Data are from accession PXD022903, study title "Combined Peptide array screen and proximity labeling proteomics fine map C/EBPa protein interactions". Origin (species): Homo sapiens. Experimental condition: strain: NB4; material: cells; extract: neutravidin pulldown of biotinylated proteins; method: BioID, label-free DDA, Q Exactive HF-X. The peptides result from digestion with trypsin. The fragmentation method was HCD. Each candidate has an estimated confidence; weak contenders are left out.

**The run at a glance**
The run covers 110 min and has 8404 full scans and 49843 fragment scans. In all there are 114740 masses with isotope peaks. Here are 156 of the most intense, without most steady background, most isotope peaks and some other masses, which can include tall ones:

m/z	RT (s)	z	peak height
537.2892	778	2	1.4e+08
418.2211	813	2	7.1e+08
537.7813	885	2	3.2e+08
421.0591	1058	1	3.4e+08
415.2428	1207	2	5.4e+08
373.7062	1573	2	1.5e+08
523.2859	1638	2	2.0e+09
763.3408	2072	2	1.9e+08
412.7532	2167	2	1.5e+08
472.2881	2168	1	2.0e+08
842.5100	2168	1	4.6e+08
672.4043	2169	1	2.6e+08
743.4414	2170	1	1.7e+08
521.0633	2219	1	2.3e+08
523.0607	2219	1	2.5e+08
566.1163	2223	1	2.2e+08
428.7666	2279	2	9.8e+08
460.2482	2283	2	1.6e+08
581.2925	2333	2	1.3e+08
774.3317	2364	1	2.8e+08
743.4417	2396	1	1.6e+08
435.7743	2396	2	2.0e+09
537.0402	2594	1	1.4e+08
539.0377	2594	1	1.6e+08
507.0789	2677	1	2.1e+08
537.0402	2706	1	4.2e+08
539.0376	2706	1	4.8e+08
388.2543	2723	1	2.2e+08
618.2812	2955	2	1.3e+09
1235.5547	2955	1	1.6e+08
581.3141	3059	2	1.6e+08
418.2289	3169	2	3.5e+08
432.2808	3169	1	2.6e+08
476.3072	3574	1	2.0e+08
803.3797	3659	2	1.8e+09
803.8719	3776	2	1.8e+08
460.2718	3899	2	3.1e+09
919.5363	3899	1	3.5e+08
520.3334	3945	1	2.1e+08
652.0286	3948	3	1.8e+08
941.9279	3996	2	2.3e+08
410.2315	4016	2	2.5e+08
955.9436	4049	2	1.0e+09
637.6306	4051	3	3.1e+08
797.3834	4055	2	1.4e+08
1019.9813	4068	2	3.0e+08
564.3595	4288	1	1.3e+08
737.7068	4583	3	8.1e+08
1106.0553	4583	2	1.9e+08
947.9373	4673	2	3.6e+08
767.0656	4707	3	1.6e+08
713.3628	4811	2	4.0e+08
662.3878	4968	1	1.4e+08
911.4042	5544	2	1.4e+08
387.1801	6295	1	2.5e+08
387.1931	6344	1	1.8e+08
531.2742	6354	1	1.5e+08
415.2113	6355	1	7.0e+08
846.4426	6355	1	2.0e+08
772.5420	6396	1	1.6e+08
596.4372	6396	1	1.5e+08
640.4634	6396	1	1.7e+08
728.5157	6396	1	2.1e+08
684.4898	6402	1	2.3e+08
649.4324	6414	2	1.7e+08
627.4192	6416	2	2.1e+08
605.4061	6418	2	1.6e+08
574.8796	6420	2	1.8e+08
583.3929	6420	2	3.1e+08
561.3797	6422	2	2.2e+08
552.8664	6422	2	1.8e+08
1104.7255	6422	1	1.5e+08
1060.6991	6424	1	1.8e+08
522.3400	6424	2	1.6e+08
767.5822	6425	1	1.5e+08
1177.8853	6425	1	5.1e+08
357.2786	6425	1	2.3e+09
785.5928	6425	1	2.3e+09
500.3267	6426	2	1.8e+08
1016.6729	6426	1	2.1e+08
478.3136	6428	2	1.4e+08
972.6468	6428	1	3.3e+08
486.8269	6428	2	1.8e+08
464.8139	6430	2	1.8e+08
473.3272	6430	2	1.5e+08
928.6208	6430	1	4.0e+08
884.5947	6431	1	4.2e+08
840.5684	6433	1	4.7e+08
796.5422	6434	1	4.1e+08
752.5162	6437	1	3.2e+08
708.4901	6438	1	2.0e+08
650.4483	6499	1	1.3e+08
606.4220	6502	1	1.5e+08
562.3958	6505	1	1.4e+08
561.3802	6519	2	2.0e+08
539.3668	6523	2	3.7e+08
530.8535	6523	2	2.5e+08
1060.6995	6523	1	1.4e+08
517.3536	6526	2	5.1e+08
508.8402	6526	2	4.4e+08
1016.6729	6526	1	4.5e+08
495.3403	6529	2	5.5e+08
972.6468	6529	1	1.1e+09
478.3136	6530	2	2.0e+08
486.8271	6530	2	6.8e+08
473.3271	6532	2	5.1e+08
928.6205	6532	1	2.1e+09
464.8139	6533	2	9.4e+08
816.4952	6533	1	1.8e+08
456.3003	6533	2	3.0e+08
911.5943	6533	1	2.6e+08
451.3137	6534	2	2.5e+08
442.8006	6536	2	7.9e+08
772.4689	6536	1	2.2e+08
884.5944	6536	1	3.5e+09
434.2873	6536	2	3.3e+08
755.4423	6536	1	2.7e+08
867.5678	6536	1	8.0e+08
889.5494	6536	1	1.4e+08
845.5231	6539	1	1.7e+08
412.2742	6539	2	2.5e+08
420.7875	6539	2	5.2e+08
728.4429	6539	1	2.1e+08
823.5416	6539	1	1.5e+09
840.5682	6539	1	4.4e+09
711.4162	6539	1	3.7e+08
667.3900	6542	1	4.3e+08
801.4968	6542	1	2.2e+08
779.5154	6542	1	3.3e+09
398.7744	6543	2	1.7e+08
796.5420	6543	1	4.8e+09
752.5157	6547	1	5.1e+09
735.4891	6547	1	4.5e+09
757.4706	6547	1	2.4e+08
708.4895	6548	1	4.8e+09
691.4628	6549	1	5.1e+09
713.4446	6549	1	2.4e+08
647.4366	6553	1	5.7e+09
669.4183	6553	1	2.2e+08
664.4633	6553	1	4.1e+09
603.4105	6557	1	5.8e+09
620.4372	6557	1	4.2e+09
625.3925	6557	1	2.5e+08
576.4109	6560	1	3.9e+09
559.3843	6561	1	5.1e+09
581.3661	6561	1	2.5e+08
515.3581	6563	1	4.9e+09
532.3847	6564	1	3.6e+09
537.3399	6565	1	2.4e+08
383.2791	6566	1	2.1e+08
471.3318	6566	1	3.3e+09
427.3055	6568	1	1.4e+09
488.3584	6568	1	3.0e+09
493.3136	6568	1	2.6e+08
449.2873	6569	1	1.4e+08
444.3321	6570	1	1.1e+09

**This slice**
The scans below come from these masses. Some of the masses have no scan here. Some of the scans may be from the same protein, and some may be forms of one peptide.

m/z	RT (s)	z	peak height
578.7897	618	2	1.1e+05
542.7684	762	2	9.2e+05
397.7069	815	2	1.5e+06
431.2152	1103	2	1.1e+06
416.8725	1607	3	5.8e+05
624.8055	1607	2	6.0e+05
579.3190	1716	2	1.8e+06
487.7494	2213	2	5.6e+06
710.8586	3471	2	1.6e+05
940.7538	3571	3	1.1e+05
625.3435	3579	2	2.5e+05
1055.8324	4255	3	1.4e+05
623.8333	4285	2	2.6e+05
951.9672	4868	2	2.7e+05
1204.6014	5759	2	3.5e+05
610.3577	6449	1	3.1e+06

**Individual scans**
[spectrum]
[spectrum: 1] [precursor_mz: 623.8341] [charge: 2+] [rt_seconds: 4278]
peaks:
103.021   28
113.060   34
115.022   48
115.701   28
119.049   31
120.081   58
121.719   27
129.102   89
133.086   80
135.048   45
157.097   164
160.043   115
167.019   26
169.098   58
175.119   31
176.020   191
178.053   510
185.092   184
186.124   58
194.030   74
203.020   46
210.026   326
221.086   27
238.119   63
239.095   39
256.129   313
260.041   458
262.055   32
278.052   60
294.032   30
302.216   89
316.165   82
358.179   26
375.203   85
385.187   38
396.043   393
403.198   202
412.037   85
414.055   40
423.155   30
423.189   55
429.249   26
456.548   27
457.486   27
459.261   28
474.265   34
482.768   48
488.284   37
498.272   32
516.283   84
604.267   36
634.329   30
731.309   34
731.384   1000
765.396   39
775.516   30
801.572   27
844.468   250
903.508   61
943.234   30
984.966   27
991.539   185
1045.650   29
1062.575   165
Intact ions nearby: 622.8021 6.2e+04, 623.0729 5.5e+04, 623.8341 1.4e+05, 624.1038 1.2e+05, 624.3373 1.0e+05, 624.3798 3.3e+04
Best candidate: SPAFLPNTFPR
How sure: 99%
Other contenders: nothing close
From: Zinc finger protein 292 (ZNF292, O60281)
Ions assigned:
175.119 y(1)
634.329 y(5)
731.384 y(6)
844.468 y(7)
991.539 y(8)
1062.575 y(9)
185.092 b(2)
256.129 b(3)
403.198 b(4)
516.283 b(5)
238.119 b(3)-H2O
385.187 b(4)-H2O
498.272 b(5)-H2O
157.097 a(2)
375.203 a(4)
488.284 a(5)
169.098 internal PA
316.165 internal PAF
429.249 internal PAFL
120.081 imm(F)

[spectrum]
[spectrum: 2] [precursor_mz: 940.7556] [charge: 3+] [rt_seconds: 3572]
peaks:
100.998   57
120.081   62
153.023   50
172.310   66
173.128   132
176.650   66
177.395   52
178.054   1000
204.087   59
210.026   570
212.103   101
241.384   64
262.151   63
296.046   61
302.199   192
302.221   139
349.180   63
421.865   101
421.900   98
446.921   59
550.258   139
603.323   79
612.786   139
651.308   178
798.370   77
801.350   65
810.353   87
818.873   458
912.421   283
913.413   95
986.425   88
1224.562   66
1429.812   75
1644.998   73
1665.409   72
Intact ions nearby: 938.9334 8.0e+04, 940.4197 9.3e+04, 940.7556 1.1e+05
Best candidate: TVENGLC(+57.02)SSSFPNSGGPSQNFTSNSSR picked at isotope +2
How sure: 85%
Other contenders: nothing close
From: Zinc finger protein 292 (ZNF292, O60281)
Ions assigned:
262.151 y(2)
349.180 y(3)
550.258 y(5)
651.308 y(6)
798.370 y(7)
912.421 y(8)
1224.562 y(11)
612.786 y(11)^2
818.873 y(16)^2
810.353 y(16)-NH3^2
173.128 a(2)
212.103 internal GGP
120.081 imm(F)

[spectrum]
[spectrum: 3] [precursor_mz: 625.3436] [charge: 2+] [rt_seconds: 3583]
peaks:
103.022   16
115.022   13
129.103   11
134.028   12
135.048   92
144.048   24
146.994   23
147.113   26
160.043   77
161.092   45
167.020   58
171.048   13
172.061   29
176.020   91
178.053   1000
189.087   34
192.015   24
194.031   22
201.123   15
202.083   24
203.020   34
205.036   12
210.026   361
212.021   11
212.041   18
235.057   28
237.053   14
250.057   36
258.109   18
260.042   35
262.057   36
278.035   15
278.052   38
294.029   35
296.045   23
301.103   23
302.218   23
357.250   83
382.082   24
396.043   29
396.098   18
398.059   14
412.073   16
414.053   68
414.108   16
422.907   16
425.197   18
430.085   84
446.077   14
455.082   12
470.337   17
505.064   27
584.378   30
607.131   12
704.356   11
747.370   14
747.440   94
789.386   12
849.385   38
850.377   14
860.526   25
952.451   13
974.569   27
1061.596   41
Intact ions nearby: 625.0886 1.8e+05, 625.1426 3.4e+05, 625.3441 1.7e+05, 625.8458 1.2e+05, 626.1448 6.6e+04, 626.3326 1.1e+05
Best candidate: TSSNLYNLPLK
How sure: 90%
Other contenders: nothing close
From: Zinc finger protein 292 (ZNF292, O60281)
Ions assigned:
147.113 y(1)
357.250 y(3)
470.337 y(4)
584.378 y(5)
747.440 y(6)
860.526 y(7)
974.569 y(8)
1061.596 y(9)
189.087 b(2)
129.103 y(1)-H2O
258.109 b(3)-H2O
161.092 a(2)

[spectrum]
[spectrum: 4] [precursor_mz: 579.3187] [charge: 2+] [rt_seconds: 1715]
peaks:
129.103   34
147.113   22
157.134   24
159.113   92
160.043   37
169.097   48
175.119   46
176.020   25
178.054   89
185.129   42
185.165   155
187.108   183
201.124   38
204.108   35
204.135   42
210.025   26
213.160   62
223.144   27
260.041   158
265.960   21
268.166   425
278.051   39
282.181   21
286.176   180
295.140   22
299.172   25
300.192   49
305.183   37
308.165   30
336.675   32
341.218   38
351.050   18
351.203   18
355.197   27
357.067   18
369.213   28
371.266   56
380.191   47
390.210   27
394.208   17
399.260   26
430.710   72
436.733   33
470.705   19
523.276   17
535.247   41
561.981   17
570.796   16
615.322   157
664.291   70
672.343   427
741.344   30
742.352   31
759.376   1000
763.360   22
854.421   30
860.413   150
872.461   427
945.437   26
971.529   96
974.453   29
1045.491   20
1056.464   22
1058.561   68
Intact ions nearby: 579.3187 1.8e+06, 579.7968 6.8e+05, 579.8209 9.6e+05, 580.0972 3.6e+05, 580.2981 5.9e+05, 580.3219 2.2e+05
Best candidate: VSVISGPQNTR
How sure: 99%
Other contenders: nothing close
From: Zinc finger protein 292 (ZNF292, O60281)
Ions assigned:
175.119 y(1)
390.210 y(3)
615.322 y(5)
308.165 y(5)^2
672.343 y(6)
336.675 y(6)^2
759.376 y(7)
380.191 y(7)^2
872.461 y(8)
436.733 y(8)^2
971.529 y(9)
1058.561 y(10)
187.108 b(2)
286.176 b(3)
399.260 b(4)
742.352 y(7)-NH3
169.097 b(2)-H2O
268.166 b(3)-H2O
159.113 a(2)
371.266 a(4)
185.165 internal VI-CO
201.124 internal IS
213.160 internal VI
282.181 internal SVI-H2O
300.192 internal SVI
355.197 internal ISGP

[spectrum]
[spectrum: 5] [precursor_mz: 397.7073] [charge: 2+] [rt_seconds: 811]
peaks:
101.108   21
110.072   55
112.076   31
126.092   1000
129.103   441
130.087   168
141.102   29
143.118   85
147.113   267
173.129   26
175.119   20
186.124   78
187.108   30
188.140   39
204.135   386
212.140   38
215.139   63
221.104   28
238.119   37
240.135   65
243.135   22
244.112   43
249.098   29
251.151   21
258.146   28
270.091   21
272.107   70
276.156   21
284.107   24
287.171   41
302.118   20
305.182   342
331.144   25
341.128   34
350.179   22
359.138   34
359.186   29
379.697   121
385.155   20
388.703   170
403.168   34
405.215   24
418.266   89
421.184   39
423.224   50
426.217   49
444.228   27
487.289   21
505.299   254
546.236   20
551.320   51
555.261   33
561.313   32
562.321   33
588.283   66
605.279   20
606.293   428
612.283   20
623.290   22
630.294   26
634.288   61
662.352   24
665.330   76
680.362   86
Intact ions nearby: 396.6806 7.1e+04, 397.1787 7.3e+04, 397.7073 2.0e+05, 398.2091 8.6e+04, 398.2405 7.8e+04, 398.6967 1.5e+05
Best candidate: TLSGMASK
How sure: 90%
Other contenders: nothing close
From: RNA exonuclease 1 homolog (REXO1, Q8N1G1)
Ions assigned:
147.113 y(1)
305.182 y(3)
215.139 b(2)
359.186 b(4)
129.103 y(1)-H2O
130.087 y(1)-NH3
287.171 y(3)-H2O
238.119 y(5)-H2O^2
630.294 b(7)-H2O
388.703 precursor-H2O^2
240.135 internal LSG-H2O
258.146 internal LSG
101.108 imm(K)

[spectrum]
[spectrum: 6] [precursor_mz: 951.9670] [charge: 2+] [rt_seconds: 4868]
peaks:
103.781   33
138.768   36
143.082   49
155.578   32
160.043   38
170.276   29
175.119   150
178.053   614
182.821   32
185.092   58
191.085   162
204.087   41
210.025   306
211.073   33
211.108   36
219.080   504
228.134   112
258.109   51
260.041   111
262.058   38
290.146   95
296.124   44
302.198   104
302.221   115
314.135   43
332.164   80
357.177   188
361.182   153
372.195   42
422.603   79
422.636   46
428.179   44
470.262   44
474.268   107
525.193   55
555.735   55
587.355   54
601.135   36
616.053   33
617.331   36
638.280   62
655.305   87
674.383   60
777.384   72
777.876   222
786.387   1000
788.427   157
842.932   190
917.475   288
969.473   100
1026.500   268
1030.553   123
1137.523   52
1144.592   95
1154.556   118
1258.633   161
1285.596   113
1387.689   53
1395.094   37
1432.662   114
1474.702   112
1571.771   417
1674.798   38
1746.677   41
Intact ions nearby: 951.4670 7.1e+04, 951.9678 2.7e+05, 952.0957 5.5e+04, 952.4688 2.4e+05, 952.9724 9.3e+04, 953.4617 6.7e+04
Best candidate: SMLPSENNIENSLLADR
How sure: 99%
Other contenders: nothing close
From: Zinc finger protein 292 (ZNF292, O60281)
Ions assigned:
175.119 y(1)
290.146 y(2)
361.182 y(3)
474.268 y(4)
587.355 y(5)
674.383 y(6)
788.427 y(7)
917.475 y(8)
1030.553 y(9)
1144.592 y(10)
1258.633 y(11)
1387.689 y(12)
1474.702 y(13)
1571.771 y(14)
786.387 y(14)^2
842.932 y(15)^2
219.080 b(2)
332.164 b(3)
777.384 y(14)-H2O^2
777.876 y(14)-NH3^2
191.085 a(2)
185.092 internal PS
228.134 internal NI
296.124 internal PSE-H2O
314.135 internal PSE
357.177 internal NIE
428.179 internal PSEN
655.305 internal PSENNI

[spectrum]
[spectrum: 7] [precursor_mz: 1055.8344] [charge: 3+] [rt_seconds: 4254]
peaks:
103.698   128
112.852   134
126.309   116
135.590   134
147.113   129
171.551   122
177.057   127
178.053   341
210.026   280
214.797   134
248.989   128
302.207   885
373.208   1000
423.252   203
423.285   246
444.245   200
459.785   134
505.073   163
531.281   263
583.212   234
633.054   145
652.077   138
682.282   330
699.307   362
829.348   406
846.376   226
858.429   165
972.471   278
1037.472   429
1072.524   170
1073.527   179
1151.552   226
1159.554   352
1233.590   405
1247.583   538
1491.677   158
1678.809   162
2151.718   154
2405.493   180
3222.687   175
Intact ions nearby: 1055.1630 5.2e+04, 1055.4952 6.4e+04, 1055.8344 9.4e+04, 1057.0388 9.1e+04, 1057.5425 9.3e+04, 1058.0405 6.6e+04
Best candidate: GGNGENAVFPSQVNVANNFSSTNAQQSAPEK picked at isotope +2
How sure: 90%
Other contenders: nothing close
From: Zinc finger protein 292 (ZNF292, O60281)
Ions assigned:
147.113 y(1)
373.208 y(3)
444.245 y(4)
531.281 y(5)
858.429 y(8)
972.471 y(9)
1073.527 y(10)
1247.583 y(12)
1159.554 y(22)^2
699.307 b(8)
846.376 b(9)
1491.677 y(14)-NH3
583.212 b(7)-NH3
682.282 b(8)-NH3
829.348 b(9)-NH3

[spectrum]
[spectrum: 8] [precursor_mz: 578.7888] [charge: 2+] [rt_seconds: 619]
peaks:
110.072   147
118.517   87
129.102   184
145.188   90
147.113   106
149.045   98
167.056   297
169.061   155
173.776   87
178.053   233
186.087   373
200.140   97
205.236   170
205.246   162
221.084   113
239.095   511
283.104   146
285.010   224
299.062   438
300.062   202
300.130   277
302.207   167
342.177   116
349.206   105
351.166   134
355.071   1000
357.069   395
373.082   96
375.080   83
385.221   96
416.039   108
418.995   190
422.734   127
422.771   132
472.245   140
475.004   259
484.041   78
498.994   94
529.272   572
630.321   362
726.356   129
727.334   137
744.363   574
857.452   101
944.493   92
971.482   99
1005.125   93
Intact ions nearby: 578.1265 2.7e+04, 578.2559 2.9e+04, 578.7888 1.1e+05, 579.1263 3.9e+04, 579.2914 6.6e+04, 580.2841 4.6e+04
Best candidate: ANNLNTPNNGK
How sure: 99%
Other contenders: nothing close
From: Zinc finger protein 292 (ZNF292, O60281)
Ions assigned:
147.113 y(1)
529.272 y(5)
630.321 y(6)
744.363 y(7)
857.452 y(8)
971.482 y(9)
186.087 b(2)
300.130 b(3)
129.102 y(1)-H2O
726.356 y(7)-H2O
727.334 y(7)-NH3
169.061 b(2)-NH3
283.104 b(3)-NH3
342.177 internal NNL

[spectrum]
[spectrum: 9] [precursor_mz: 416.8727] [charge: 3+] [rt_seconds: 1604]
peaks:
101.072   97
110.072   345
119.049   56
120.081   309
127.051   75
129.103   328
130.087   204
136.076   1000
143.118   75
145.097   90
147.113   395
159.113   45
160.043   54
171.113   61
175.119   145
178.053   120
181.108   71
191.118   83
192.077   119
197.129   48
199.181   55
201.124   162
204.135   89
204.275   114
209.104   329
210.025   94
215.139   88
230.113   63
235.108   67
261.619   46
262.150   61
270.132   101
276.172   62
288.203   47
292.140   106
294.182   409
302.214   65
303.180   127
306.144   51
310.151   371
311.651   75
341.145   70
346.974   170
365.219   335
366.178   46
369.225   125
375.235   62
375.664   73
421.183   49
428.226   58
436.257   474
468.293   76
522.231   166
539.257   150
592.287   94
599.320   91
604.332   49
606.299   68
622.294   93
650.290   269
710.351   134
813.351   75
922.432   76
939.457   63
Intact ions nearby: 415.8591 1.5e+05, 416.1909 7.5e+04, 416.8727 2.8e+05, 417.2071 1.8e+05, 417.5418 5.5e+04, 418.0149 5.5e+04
Best candidate: TAHPDQYAAFK
How sure: 99%
Other contenders: nothing close
From: Zinc finger protein 292 (ZNF292, O60281)
Ions assigned:
147.113 y(1)
294.182 y(2)
365.219 y(3)
436.257 y(4)
599.320 y(5)
939.457 y(8)
310.151 b(3)
522.231 b(5)
261.619 b(5)^2
650.290 b(6)
813.351 b(7)
129.103 y(1)-H2O
130.087 y(1)-NH3
276.172 y(2)-H2O
710.351 y(6)-NH3
922.432 y(8)-NH3
292.140 b(3)-H2O
145.097 a(2)
622.294 a(6)
181.108 internal AH-CO
209.104 internal AH
235.108 internal YA
306.144 internal YAA
341.145 internal PDQ
421.183 internal AHPD
101.072 imm(Q)
110.072 imm(H)
120.081 imm(F)
136.076 imm(Y)

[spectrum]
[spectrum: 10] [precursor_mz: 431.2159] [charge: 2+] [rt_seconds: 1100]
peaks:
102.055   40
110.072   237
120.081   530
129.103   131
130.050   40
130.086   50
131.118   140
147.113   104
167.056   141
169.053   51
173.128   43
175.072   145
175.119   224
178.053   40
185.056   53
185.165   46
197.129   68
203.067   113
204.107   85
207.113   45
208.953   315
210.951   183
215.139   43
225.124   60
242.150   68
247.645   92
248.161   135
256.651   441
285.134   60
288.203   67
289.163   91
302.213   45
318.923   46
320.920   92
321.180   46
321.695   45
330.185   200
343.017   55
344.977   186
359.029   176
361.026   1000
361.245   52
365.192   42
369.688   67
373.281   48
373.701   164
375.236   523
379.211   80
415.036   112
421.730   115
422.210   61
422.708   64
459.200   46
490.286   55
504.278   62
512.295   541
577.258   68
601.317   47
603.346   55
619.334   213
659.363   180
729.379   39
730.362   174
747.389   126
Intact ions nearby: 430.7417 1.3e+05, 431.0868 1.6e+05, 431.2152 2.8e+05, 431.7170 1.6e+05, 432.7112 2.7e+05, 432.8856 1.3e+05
Best candidate: DSFHSLR
How sure: 99%
Other contenders: nothing close
From: Protein max (MAX, P61244)
Ions assigned:
175.119 y(1)
288.203 y(2)
375.236 y(3)
512.295 y(4)
256.651 y(4)^2
659.363 y(5)
330.185 y(5)^2
373.701 y(6)^2
203.067 b(2)
247.645 y(4)-H2O^2
321.180 y(5)-H2O^2
365.192 y(6)-NH3^2
185.056 b(2)-H2O
175.072 a(2)
422.210 precursor-H2O^2
285.134 internal FH
459.200 internal SFHS
110.072 imm(H)
120.081 imm(F)
422.708 precursor-H2O^2+i

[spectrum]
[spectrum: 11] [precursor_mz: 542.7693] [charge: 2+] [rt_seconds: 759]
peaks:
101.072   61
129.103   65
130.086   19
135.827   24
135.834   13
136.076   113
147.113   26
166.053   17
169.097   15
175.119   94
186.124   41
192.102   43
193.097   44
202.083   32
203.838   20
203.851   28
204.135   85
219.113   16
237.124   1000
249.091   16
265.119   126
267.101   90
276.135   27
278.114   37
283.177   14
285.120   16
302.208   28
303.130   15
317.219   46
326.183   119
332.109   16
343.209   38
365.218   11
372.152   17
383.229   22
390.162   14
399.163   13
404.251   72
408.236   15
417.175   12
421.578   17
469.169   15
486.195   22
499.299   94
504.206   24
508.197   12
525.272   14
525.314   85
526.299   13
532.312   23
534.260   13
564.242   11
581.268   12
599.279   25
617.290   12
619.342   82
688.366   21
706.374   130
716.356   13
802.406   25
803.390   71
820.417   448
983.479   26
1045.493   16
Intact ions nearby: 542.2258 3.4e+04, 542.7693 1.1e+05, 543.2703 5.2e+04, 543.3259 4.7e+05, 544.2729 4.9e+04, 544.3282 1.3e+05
Best candidate: TYNSSQSIGK
How sure: 99%
Other contenders: nothing close
From: Zinc finger protein 292 (ZNF292, O60281)
Ions assigned:
147.113 y(1)
204.135 y(2)
317.219 y(3)
404.251 y(4)
532.312 y(5)
619.342 y(6)
706.374 y(7)
820.417 y(8)
983.479 y(9)
265.119 b(2)
129.103 y(1)-H2O
130.086 y(1)-NH3
186.124 y(2)-H2O
688.366 y(7)-H2O
802.406 y(8)-H2O
803.390 y(8)-NH3
237.124 a(2)
534.260 precursor-NH3^2
202.083 internal NS
278.114 internal YN
285.120 internal SSQ-H2O
303.130 internal SSQ
390.162 internal SSQS
417.175 internal NSSQ
101.072 imm(Q)
136.076 imm(Y)

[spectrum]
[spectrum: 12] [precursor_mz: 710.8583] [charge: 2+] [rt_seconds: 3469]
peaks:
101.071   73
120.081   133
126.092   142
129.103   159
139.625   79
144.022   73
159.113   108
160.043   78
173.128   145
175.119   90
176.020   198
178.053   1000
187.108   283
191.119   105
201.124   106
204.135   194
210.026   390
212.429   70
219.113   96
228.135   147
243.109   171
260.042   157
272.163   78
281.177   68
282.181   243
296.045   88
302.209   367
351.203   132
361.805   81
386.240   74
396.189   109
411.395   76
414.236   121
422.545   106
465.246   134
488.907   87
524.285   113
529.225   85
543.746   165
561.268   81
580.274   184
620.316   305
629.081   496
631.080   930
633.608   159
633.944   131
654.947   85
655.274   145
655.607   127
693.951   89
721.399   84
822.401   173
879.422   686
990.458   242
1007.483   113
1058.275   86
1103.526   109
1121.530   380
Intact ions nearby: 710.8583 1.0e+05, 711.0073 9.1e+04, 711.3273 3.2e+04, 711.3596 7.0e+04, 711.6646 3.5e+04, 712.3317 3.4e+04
Best candidate: VSLNQGIEDNFGK
How sure: 99%
Other contenders: nothing close
From: Zinc finger protein 292 (ZNF292, O60281)
Ions assigned:
204.135 y(2)
351.203 y(3)
465.246 y(4)
580.274 y(5)
822.401 y(7)
879.422 y(8)
1007.483 y(9)
1121.530 y(10)
561.268 y(10)^2
187.108 b(2)
414.236 b(4)
129.103 y(1)-H2O
990.458 y(9)-NH3
282.181 b(3)-H2O
524.285 b(5)-H2O
159.113 a(2)
386.240 a(4)
101.071 imm(Q)
120.081 imm(F)

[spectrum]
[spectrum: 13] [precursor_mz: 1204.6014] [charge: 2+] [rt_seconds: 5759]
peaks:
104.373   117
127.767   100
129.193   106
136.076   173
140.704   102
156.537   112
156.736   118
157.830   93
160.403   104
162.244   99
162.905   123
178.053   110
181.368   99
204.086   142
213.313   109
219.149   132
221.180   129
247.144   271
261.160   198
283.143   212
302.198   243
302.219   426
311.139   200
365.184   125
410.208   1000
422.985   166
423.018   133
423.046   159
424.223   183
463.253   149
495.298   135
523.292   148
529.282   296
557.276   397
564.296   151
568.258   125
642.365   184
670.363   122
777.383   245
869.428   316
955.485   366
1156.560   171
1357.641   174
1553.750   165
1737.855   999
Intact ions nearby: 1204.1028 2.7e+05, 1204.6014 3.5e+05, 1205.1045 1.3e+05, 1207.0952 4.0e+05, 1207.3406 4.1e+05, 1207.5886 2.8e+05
Best candidate: FVYFLPSPVNSSNPFFTSQTK picked at isotope +1
How sure: 99%
Other contenders: nothing close
From: Zinc finger protein 292 (ZNF292, O60281)
Ions assigned:
463.253 y(4)
564.296 y(5)
955.485 y(8)
1156.560 y(10)
1357.641 y(12)
1553.750 y(14)
777.383 y(14)^2
1737.855 y(16)
869.428 y(16)^2
247.144 b(2)
410.208 b(3)
557.276 b(4)
670.363 b(5)
219.149 a(2)
529.282 a(4)
642.365 a(5)
261.160 internal FL
283.143 internal YF-CO
311.139 internal YF
424.223 internal YFL
523.292 internal VYFL
136.076 imm(Y)

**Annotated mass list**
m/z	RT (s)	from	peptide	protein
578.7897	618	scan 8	ANNLNTPNNGK	ZNF292
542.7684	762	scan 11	TYNSSQSIGK	ZNF292
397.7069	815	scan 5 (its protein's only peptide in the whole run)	TLSGMASK	REXO1 (rests on one peptide)
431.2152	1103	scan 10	DSFHSLR	MAX
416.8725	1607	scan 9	TAHPDQYAAFK	ZNF292
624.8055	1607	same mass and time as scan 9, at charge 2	TAHPDQYAAFK	ZNF292
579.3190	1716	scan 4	VSVISGPQNTR	ZNF292
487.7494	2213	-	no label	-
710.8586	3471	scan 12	VSLNQGIEDNFGK	ZNF292
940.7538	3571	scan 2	TVENGLC(+57.02)SSSFPNSGGPSQNFTSNSSR picked at isotope +2	ZNF292
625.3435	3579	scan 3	TSSNLYNLPLK	ZNF292
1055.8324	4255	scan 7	GGNGENAVFPSQVNVANNFSSTNAQQSAPEK picked at isotope +2	ZNF292
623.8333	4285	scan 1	SPAFLPNTFPR	ZNF292
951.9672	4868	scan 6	SMLPSENNIENSLLADR	ZNF292
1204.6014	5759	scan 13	FVYFLPSPVNSSNPFFTSQTK picked at isotope +1	ZNF292
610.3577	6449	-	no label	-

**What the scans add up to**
- Scans 1, 2, 3, 4, 6, 7, 8, 9, 11, 12 and 13: 11 peptides of Zinc finger protein 292 (ZNF292, O60281). These scans cover residues 870-886, 941-953, 1056-1066, 1108-1117, 1121-1131, 1142-1173, 1312-1342, 1462-1472 and 1579-1616 of its 2723 residues.